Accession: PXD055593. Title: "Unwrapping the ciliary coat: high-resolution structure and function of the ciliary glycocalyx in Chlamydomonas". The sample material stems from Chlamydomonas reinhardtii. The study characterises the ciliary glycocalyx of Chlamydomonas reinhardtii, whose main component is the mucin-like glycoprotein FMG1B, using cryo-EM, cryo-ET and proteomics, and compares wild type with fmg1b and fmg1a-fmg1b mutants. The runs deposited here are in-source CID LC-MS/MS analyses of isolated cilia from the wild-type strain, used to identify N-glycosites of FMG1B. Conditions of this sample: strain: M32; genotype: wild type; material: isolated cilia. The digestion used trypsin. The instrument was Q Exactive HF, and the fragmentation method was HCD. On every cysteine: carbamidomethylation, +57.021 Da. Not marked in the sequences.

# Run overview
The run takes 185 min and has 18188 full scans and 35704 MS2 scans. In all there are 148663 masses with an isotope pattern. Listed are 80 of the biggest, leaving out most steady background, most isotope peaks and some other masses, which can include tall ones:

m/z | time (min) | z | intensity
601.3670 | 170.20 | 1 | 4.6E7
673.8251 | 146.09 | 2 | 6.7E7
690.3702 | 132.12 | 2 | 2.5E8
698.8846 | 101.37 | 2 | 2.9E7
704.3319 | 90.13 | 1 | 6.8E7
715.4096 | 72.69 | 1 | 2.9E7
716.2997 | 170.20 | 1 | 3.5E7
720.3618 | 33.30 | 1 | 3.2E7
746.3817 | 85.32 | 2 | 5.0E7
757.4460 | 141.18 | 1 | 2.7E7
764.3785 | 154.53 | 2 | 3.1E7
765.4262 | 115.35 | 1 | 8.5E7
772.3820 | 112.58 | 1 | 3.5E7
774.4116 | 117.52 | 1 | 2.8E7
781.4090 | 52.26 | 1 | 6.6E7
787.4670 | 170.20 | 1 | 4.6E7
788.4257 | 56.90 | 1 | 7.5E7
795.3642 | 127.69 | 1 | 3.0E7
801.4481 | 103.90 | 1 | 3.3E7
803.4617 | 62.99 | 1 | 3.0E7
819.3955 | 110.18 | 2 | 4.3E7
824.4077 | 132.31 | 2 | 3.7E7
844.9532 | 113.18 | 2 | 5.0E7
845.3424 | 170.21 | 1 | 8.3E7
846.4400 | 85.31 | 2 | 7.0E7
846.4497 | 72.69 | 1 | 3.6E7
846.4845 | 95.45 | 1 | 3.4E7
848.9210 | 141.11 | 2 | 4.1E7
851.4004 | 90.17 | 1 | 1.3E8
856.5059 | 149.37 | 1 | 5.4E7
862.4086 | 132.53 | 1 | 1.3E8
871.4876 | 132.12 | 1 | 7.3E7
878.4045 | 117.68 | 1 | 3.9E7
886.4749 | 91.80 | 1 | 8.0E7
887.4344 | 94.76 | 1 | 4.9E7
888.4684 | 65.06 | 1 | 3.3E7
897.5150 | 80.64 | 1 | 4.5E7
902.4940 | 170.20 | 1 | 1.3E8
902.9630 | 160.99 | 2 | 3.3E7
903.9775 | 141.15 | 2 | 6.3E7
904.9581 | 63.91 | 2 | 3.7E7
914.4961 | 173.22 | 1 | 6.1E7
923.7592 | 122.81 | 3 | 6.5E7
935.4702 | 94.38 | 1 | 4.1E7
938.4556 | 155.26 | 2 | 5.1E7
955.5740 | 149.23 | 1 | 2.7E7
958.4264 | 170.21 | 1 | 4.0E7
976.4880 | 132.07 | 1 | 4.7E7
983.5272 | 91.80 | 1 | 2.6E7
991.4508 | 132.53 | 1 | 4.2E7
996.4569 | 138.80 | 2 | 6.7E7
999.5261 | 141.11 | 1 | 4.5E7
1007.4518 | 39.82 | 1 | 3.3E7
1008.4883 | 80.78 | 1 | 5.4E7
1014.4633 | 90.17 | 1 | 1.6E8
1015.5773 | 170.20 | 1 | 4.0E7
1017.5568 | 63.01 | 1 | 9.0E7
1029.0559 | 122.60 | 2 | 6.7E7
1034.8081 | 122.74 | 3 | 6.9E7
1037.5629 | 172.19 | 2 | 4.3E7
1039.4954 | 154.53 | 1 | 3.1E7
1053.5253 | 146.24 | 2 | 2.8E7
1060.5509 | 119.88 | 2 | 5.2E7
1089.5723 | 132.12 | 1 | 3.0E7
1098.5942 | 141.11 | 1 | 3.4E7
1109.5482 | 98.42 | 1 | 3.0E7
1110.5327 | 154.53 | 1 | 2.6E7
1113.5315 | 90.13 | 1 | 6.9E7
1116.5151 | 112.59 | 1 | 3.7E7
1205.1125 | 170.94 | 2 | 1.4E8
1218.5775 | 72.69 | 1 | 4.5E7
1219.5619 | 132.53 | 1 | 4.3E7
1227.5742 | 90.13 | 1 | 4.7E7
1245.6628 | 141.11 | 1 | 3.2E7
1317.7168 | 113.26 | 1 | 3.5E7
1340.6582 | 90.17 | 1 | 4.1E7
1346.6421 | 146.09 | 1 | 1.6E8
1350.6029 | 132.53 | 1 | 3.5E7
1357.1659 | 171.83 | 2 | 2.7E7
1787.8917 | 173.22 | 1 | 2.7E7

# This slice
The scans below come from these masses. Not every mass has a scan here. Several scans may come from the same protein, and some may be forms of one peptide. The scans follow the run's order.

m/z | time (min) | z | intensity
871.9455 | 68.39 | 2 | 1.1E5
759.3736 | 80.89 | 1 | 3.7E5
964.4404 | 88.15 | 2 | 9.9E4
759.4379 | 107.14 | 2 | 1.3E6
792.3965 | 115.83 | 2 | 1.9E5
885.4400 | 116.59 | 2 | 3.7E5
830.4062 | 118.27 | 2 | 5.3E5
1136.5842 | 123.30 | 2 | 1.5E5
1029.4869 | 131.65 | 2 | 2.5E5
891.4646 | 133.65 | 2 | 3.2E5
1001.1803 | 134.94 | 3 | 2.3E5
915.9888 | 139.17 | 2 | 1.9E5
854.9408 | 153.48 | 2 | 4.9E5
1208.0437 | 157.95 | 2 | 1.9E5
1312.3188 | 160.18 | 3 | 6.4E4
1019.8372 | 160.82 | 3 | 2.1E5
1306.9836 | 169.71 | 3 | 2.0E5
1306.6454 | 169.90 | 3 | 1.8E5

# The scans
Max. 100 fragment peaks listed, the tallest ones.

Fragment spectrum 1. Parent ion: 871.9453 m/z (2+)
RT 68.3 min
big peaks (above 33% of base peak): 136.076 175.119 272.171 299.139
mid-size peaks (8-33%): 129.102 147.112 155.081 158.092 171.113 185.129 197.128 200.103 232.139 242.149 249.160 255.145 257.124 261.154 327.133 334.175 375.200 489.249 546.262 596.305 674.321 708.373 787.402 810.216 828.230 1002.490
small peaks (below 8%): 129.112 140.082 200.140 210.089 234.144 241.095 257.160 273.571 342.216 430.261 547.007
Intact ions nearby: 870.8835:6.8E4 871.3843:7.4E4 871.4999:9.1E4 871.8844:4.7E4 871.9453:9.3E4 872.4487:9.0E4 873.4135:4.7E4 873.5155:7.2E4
Annotation: y1-H2O = 129.102, y1 = 147.112, b2 = 171.113, internal GAA = 200.103, b3 = 242.149, internal GAAG = 257.124, y3 = 261.154, y5 = 375.200, y8 = 546.262, y10 = 674.321, y11 = 787.402, y14 = 1002.490
Likeliest peptide: IGAAGAGSGVSGALGAGGGGGGGK
Probability: 90%

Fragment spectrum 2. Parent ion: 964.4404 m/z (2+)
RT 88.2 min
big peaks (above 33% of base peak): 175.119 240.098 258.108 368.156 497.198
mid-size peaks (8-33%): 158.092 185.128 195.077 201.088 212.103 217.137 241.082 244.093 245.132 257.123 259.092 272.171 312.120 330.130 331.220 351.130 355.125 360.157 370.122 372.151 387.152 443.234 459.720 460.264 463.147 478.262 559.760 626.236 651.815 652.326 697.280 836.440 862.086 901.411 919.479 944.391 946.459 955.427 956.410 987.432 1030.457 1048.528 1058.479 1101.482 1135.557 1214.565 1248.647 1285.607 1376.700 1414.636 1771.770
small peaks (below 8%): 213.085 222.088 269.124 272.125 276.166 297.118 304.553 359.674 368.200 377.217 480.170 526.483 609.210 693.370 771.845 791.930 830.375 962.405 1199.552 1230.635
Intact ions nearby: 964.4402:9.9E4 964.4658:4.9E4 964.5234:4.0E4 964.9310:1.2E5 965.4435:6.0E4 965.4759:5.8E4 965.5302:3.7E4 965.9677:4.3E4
Annotation: y1-NH3 = 158.092, y1 = 175.119, internal AL = 185.128, internal EA = 201.088, a2 = 212.103, b2-H2O = 222.088, b2 = 240.098, internal EE-H2O = 241.082, internal QQ = 257.123, internal QE = 258.108, internal EE = 259.092, internal AEA = 272.125, internal EEA-H2O = 312.120, internal EEA = 330.130, y2 = 331.220, b3-NH3 = 351.130, b3 = 368.156, internal QEE = 387.152, y3-NH3 = 443.234, y3 = 460.264, b4-NH3 = 480.170, b4 = 497.198, y9^2 = 559.760, b5-NH3 = 609.210, b5 = 626.236, y11^2 = 651.815, b6 = 697.280, y13-H2O^2 = 771.845, y7-NH3 = 901.411, p-H2O^2 = 955.427, y9-NH3 = 1101.482, y10-NH3 = 1214.565, y11-NH3 = 1285.607, y12-NH3 = 1414.636
Likeliest peptide: [Gln->pyro-Glu]-QQQEEALAEAEEEERR
Probability: 99%

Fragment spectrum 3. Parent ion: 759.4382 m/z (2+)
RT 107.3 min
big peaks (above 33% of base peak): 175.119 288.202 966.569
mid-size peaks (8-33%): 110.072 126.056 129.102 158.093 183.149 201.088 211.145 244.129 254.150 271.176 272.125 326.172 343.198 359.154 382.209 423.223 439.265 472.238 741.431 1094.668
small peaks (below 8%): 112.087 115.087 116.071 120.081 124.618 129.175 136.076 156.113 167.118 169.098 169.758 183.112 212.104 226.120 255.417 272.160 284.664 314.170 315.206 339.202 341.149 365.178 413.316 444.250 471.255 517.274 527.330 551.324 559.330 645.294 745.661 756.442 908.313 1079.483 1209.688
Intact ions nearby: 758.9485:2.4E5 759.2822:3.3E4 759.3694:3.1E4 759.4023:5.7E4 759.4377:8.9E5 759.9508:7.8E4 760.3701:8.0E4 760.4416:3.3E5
Annotation: Imm-R-NH3 = 112.087, y1-NH3 = 158.093, y1 = 175.119, b2 = 201.088, a3 = 244.129, internal ASL-H2O = 254.150, y2-NH3 = 271.176, b3 = 272.125, internal ASL = 272.160, y2 = 288.202, b4-H2O = 341.149, internal AASL = 343.198, b4 = 359.154, b5 = 472.238
Likeliest peptide: EAASLVLTM[Oxidation]GKLLR
Probability: 25%
Other possibilities: KELHSRHITQLR - 5%

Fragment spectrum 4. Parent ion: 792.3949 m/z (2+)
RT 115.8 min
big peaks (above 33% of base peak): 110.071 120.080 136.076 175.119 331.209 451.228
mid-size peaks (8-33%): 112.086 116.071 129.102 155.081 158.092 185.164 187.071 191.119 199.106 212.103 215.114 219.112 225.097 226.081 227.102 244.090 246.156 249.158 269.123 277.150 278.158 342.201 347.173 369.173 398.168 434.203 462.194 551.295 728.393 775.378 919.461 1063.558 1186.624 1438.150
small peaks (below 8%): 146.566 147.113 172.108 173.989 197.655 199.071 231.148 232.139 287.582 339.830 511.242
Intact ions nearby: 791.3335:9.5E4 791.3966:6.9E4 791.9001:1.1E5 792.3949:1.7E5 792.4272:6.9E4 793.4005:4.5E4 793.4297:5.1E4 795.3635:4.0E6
Annotation: Imm-R-NH3 = 112.086, Imm-Y = 136.076, b2 = 155.081, y1-NH3 = 158.092, y1 = 175.119, b3 = 212.103, internal GGE-H2O = 226.081, internal GGE = 244.090, b4 = 269.123, b5 = 398.168, y8-H2O^2 = 451.228, y4 = 551.295, y8 = 919.461, y11 = 1186.624
Likeliest peptide: PGGGEPGLPAAEVYNR
Probability: 85%

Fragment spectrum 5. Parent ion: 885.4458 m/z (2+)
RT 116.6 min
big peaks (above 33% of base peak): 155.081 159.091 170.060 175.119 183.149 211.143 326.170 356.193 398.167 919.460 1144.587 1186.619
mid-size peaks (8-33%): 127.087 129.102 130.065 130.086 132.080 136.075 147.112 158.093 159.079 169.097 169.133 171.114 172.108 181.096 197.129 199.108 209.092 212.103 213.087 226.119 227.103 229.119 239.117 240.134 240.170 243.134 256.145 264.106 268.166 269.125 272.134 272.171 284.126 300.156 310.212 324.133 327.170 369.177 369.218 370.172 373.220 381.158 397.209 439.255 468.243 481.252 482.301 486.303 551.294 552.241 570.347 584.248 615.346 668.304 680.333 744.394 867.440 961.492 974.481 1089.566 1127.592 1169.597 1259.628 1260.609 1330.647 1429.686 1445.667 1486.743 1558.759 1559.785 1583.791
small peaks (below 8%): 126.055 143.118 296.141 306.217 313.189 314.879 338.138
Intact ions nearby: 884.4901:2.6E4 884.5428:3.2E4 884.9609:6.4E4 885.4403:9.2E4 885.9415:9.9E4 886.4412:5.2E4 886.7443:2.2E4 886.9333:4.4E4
Against scan 4, this peptide measures about 186.10 Da heavier. Shared peaks include that scan's y1, y4, y8 and y11.
Annotation: Imm-Y = 136.075, y1-NH3 = 158.093, Imm-W = 159.091, y1 = 175.119, internal PGG = 212.103, internal PAA = 240.134, a2 = 256.145, internal PGL = 268.166, internal PGGG = 269.125, y2-NH3 = 272.134, internal AEV = 300.156, internal PAAE = 369.177, internal EPGL = 397.209, internal PGGGE = 398.167, internal PAAEV = 468.243, y4 = 551.294, b6 = 584.248, y5 = 680.333, y8 = 919.460, y10 = 1089.566, y11-NH3 = 1169.597, y11 = 1186.619, y14 = 1429.686, y15 = 1486.743, y16 = 1583.791
Likeliest peptide: WPGGGEPGLPAAEVYNR
Probability: 90%

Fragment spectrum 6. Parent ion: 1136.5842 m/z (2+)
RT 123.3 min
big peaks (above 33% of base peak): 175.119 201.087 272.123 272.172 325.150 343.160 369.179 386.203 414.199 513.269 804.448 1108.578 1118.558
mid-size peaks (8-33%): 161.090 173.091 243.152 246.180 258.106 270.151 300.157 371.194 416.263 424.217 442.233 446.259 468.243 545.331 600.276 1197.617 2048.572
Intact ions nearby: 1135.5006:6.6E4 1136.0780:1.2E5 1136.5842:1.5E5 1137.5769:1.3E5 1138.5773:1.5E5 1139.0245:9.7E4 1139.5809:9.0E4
Annotation: y2 = 246.180, internal DAA = 258.106, b3 = 272.123, internal IDA = 300.157, b4-H2O = 325.150, b4 = 343.160, internal EAAV = 371.194, a5 = 386.203, b5 = 414.199, y4 = 446.259, b6 = 513.269, y5 = 545.331, y8 = 804.448
Likeliest peptide: AAEAAVIDAAGGEANGVTSAVEAVK selected as M+1
Probability: 85%
Other possibilities: AAEAAVIDAAGGEAN[Deamidated]GVTSAVEAVK - 5%

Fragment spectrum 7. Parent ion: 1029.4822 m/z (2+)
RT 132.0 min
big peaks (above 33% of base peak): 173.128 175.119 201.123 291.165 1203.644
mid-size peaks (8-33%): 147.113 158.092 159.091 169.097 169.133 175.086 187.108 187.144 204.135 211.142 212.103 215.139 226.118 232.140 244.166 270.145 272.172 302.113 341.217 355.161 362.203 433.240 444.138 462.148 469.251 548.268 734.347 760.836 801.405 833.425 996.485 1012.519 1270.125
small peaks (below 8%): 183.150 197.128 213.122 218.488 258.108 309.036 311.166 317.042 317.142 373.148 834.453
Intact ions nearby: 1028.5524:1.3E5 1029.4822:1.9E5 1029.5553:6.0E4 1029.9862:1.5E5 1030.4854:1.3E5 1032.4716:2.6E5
Annotation: y1 = 147.113, Imm-W = 159.091, a2 = 173.128, y2-NH3 = 187.108, internal TL-CO = 187.144, internal TL-H2O = 197.128, b2 = 201.123, y2 = 204.135, internal TL = 215.139, internal DAA = 258.108, y3 = 291.165, internal WD = 302.113, y4 = 362.203, internal WDA = 373.148, y5 = 433.240, y6 = 548.268, y7 = 734.347, y8 = 833.425, y9 = 996.485
Likeliest peptide: SLVSGSDDSTLYVWDAASGK
Probability: 99%

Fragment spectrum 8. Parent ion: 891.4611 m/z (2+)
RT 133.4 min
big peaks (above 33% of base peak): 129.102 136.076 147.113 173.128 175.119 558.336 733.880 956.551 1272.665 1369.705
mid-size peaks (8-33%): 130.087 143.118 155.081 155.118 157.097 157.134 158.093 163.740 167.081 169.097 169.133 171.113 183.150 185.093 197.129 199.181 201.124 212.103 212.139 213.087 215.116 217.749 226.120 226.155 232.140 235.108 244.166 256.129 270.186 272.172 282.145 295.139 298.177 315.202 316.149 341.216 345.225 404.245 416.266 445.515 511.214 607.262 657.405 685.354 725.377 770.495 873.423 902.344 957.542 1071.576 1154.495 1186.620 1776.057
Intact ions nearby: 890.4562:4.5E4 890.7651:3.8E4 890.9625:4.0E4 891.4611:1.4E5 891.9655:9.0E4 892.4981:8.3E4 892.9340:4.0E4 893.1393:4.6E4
Annotation: internal VA-CO = 143.118, internal PS-CO = 157.097, y1-NH3 = 158.093, internal PS-H2O = 167.081, internal VA = 171.113, a2 = 173.128, y1 = 175.119, internal PS = 185.093, b2 = 201.124, internal DP = 213.087, y2-NH3 = 215.116, y2 = 232.140, internal PPS = 282.145, b3 = 316.149, y3 = 345.225, y4 = 416.266, internal PPSND = 511.214, y6 = 558.336, y7 = 657.405, y14^2 = 685.354, y15-NH3^2 = 725.377, y15^2 = 733.880, y8 = 770.495, y10 = 956.551, y11 = 1071.576, y13 = 1272.665, y14 = 1369.705
Likeliest peptide: SLDPPSNDGELVAAALGR
Probability: 99%

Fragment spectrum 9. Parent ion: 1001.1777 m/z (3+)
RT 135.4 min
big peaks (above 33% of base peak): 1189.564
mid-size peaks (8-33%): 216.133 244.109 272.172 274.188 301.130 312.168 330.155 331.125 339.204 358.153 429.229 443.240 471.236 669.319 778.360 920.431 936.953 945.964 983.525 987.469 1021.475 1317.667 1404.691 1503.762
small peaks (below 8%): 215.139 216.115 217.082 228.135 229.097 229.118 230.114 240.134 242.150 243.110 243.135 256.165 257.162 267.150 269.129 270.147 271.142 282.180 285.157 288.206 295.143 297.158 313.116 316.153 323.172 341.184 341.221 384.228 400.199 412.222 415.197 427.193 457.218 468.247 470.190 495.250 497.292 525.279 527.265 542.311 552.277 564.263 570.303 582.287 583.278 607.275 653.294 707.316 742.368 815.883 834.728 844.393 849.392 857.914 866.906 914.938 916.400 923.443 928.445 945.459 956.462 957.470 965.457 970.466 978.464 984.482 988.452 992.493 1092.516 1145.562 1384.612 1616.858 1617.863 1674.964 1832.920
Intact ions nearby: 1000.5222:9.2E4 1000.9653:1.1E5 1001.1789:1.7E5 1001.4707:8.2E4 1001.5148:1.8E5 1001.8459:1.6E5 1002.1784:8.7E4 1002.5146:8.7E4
Annotation: b3 = 228.135, internal AAS = 230.114, y2-NH3 = 257.162, b4-H2O = 267.150, internal PAT = 270.147, internal GVN = 271.142, y2 = 274.188, b4 = 285.157, internal GGW = 301.130, internal NSE-H2O = 313.116, internal VES = 316.153, internal NSE = 331.125, internal PATA = 341.184, internal GGGW = 358.153, internal GGWV = 400.199, internal PATAA = 412.222, internal WVE = 415.197, a5 = 443.240, b5 = 471.236, a6 = 542.311, b6 = 570.303, y6 = 707.316, y7 = 778.360, y8 = 849.392, y9 = 920.431, y10 = 1021.475, y11 = 1092.516, y12 = 1189.564, y13 = 1317.667, y14 = 1404.691, y15 = 1503.762, y16 = 1616.858, y16 isotope = 1617.863, y18 = 1832.920
Likeliest peptide: LGGGWVESLGVNSELVSKPATAAASGCEVR
Probability: 99%

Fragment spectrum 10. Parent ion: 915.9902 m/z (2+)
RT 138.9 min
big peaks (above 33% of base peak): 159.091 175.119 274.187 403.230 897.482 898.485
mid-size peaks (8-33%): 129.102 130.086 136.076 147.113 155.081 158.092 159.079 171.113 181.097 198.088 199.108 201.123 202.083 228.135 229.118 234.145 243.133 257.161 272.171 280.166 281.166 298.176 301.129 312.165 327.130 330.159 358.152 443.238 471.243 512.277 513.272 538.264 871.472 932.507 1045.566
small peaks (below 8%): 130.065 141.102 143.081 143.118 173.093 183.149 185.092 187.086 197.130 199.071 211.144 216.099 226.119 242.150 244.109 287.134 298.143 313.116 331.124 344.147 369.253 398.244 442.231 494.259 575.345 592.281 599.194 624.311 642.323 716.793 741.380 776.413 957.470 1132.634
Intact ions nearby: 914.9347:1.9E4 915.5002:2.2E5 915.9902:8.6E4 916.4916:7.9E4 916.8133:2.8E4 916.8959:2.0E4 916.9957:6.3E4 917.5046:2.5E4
Relative to scan 9, this peptide measures about 1170.55 Da lighter. Recurring here: scan 9's b3 and b5. Shifted by that mass: scan 9's y14 to 234.145 (y2 here).
Annotation: y1-H2O = 129.102, y1-NH3 = 130.086, a2 = 143.118, y1 = 147.113, Imm-W = 159.091, b2 = 171.113, b3 = 228.135, y2 = 234.145, a5 = 443.238, b5 = 471.243, y5 = 575.345, y7 = 776.413, y9 = 932.507, y11 = 1132.634
Likeliest peptide: LGGGWVESLGVNSELVSK
Probability: 90%

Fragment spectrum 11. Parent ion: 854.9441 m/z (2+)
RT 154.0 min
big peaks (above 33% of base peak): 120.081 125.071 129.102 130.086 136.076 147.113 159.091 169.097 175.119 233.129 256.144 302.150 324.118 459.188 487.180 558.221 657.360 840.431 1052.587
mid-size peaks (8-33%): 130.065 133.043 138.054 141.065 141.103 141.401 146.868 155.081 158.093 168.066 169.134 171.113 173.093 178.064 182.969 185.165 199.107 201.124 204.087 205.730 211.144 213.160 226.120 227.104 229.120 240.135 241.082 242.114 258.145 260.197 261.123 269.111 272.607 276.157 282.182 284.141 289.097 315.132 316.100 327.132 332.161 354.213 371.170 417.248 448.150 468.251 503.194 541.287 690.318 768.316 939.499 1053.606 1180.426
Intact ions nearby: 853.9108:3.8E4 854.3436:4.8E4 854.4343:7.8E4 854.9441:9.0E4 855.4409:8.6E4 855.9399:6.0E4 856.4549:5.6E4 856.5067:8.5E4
Annotation: Imm-Y = 136.076, y1-NH3 = 158.093, y1 = 175.119, internal ADQ = 315.132, b3 = 324.118, internal PYA = 332.161, a4 = 459.188, b4 = 487.180, y4 = 541.287, b5 = 558.221, y7 = 840.431, y8 = 939.499, y9 = 1052.587
Likeliest peptide: [Gln->pyro-Glu]-QDPYAVLVLADQTHR
Probability: 99%

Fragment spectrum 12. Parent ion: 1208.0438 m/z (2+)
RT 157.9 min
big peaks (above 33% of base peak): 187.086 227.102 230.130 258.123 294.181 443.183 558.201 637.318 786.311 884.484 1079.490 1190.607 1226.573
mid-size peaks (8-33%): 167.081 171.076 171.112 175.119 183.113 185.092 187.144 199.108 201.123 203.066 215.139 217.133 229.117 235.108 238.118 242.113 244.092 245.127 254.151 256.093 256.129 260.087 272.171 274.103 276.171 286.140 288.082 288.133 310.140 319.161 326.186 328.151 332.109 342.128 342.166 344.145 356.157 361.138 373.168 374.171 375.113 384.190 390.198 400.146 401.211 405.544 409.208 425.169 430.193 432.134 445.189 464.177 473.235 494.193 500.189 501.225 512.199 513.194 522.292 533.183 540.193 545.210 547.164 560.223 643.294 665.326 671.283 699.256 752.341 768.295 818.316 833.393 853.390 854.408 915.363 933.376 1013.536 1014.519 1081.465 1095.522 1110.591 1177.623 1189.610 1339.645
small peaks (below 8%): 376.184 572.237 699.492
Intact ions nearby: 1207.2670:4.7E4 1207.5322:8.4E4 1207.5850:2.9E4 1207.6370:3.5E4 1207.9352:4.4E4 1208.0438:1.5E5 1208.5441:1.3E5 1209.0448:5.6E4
Annotation: a2 = 230.130, internal TGD-H2O = 256.093, b2 = 258.123, internal GDS = 260.087, internal TGD = 274.103, y2-H2O = 276.171, internal DGL = 286.140, internal GDD = 288.082, y2 = 294.181, internal PET-H2O = 310.140, internal PET = 328.151, internal TDD = 332.109, internal DDL = 344.145, internal FPE-H2O = 356.157, internal FPE = 374.171, internal DSGD = 375.113, internal LDF = 376.184, y3 = 409.208, internal TDDL = 445.189, y4 = 522.292, internal PETDD = 558.201, y5 = 637.318, y6 = 752.341, y7 = 853.390, y9 = 1079.490, y10 = 1226.573, y11 = 1339.645
Likeliest peptide: AWTGDSGDDGLLFPETDDLDFK selected as M+1
Probability: 90%

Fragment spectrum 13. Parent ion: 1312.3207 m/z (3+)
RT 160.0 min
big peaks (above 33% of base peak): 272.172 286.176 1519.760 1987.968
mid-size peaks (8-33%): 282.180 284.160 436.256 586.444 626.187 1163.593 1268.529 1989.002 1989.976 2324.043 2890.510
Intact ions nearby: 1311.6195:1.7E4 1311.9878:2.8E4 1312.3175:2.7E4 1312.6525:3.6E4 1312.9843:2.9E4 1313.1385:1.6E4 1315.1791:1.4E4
Annotation: y2 = 272.172, internal LPA = 282.180, internal PVS = 284.160, b3 = 286.176, y10 = 1163.593, y14 = 1519.760, y18 = 1987.968
Likeliest peptide: SVVLPAVPVSM[Oxidation]NYTNEDIPFSHPSATPLTSCYGLPR selected as M+2
Probability: 50%

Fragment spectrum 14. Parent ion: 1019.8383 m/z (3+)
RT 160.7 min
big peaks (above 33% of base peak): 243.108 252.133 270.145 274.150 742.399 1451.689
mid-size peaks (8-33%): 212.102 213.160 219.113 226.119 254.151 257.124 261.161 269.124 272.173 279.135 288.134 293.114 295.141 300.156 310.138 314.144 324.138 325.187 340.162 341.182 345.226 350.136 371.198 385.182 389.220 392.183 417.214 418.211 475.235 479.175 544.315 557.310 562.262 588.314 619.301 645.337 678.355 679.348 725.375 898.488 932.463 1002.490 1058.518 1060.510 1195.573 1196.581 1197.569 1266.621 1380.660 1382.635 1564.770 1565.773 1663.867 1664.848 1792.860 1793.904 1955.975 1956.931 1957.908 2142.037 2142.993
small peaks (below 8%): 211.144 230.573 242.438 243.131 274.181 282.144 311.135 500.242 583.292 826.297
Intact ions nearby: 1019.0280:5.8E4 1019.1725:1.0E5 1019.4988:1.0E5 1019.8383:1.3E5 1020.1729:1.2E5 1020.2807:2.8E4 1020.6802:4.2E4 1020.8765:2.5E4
Annotation: internal PGG = 212.102, internal GGQ = 243.108, internal PTA-H2O = 252.133, internal GVP = 254.151, b4 = 257.124, internal PTA = 270.145, internal LGE-H2O = 282.144, internal LGE = 300.156, internal AGGQ = 314.144, internal GGQP = 340.162, y3 = 345.226, internal GEY = 350.136, b5 = 385.182, internal AFLG = 389.220, internal YEV = 392.183, internal PTAF = 417.214, internal GEYE = 479.175, b7 = 583.292, y5 = 588.314, y6 = 645.337, y7-NH3 = 725.375, y7 = 742.399, y9 = 898.488, y10 = 1058.518, y11 = 1195.573, y11 isotope = 1196.581, b24-NH3^2 = 1197.569, y12 = 1266.621, y13 = 1380.660, b28-H2O^2 = 1382.635, y14 = 1451.689, y15 = 1564.770, y15 isotope = 1565.773, y16 = 1663.867, y17 = 1792.860, y18 = 1955.975, y20 = 2142.037
Likeliest peptide: AAGGQPTAFLGEYEVLANAHCGVPGGWAVR selected as M+2
Probability: 99%

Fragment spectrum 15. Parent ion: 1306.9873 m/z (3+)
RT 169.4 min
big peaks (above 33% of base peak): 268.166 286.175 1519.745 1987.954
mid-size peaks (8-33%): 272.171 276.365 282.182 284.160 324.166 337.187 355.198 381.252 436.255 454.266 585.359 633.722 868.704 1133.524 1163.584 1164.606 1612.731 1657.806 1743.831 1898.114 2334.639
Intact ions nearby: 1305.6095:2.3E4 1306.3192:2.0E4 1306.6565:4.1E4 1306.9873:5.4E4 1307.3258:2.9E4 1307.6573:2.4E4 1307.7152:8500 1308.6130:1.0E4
Annotation: b3-H2O = 268.166, y2 = 272.171, internal LPA = 282.182, internal PVS = 284.160, b3 = 286.175, b4-H2O = 381.252, y10 = 1163.584, y14 = 1519.745, y16 = 1743.831, y18 = 1987.954
Likeliest peptide: SVVLPAVPVSMNYTNEDIPFSHPSATPLTSCYGLPR selected as M+2
Probability: 50%
Other possibilities: SVVLPAVPVSMNYTN[Deamidated]EDIPFSHPSATPLTSCYGLPR selected as M+1 - 5%; SVVLPAVPVSMN[Deamidated]YTNEDIPFSHPSATPLTSCYGLPR selected as M+1 - 5%

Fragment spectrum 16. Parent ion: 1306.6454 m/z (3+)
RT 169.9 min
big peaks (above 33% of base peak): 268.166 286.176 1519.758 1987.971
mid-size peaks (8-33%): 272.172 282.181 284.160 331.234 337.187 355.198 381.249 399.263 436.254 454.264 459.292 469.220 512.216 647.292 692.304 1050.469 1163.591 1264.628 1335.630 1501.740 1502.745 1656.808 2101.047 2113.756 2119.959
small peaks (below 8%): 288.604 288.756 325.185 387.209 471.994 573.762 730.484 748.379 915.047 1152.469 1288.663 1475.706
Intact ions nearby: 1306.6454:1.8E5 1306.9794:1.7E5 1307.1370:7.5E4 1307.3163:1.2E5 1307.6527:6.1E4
Annotation: b3-H2O = 268.166, y2 = 272.172, internal LPA = 282.181, internal PVS = 284.160, b3 = 286.176, b4-H2O = 381.249, b4 = 399.263, internal PFSH = 469.220, internal PVSMNY = 692.304, y10 = 1163.591, y11 = 1264.628, y14-H2O = 1501.740, y14-NH3 = 1502.745, y14 = 1519.758, y15 = 1656.808, y18 = 1987.971, y19 = 2101.047
Likeliest peptide: SVVLPAVPVSMNYTN[Deamidated]EDIPFSHPSATPLTSCYGLPR
Probability: 30%
Other possibilities: SVVLPAVPVSMNYTNEDIPFSHPSATPLTSCYGLPR selected as M+1 - 30%; SVVLPAVPVSMN[Deamidated]YTNEDIPFSHPSATPLTSCYGLPR - 30%

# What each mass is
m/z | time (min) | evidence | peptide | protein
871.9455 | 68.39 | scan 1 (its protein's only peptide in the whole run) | IGAAGAGSGVSGALGAGGGGGGGK | Uncharacterized protein (A0A2K3E594) (rests on one peptide)
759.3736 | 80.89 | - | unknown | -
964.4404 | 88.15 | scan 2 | [Gln->pyro-Glu]-QQQEEALAEAEEEERR | Uncharacterized protein (A0A2K3DZW8)
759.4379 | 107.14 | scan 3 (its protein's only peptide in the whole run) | EAASLVLTM[Oxidation]GKLLR (only a guess) | MYND-type domain-containing protein (A0A2K3D2F5), if the peptide is right (rests on one peptide)
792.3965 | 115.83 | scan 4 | PGGGEPGLPAAEVYNR | Uncharacterized protein (A0A2K3DZW8)
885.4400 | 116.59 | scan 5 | WPGGGEPGLPAAEVYNR | Uncharacterized protein (A0A2K3DZW8)
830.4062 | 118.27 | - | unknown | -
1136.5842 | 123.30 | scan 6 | AAEAAVIDAAGGEANGVTSAVEAVK selected as M+1 | Uncharacterized protein (A0A2K3DGQ3)
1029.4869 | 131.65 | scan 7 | SLVSGSDDSTLYVWDAASGK | Uncharacterized protein (A0A2K3DGQ3)
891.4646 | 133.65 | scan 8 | SLDPPSNDGELVAAALGR | Uncharacterized protein (A0A2K3DGQ3)
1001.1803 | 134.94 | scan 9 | LGGGWVESLGVNSELVSKPATAAASGCEVR | Uncharacterized protein (A0A2K3DZW8)
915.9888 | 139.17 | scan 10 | LGGGWVESLGVNSELVSK | Uncharacterized protein (A0A2K3DZW8)
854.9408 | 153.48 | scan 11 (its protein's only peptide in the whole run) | [Gln->pyro-Glu]-QDPYAVLVLADQTHR | Uncharacterized protein (A8IPQ9) (rests on one peptide)
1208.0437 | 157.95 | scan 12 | AWTGDSGDDGLLFPETDDLDFK selected as M+1 | Uncharacterized protein (A0A2K3DZW8)
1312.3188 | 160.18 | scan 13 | SVVLPAVPVSM[Oxidation]NYTNEDIPFSHPSATPLTSCYGLPR selected as M+2 (uncertain) | Uncharacterized protein (A0A2K3DXH3), if the peptide is right
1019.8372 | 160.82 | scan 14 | AAGGQPTAFLGEYEVLANAHCGVPGGWAVR selected as M+2 | Uncharacterized protein (A0A2K3DZW8)
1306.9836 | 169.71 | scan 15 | SVVLPAVPVSMNYTNEDIPFSHPSATPLTSCYGLPR selected as M+2 (only a guess) | Uncharacterized protein (A0A2K3DXH3), if the peptide is right
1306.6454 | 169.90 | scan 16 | SVVLPAVPVSMNYTN[Deamidated]EDIPFSHPSATPLTSCYGLPR (uncertain) | Uncharacterized protein (A0A2K3DXH3)

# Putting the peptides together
- Scans 2, 4, 5, 9, 10, 12 and 14: 7 peptides of Uncharacterized protein (CHLRE_03g212305v5, A0A2K3DZW8). These scans cover residues 258-273, 350-371, 639-668, 778-794 and 815-844 of its 931 residues.
- Scans 6, 7 and 8: 3 peptides of Uncharacterized protein (CHLRE_08g364000v5, A0A2K3DGQ3). These scans cover residues 27-44, 439-463 and 1568-1587 of its 2032 residues.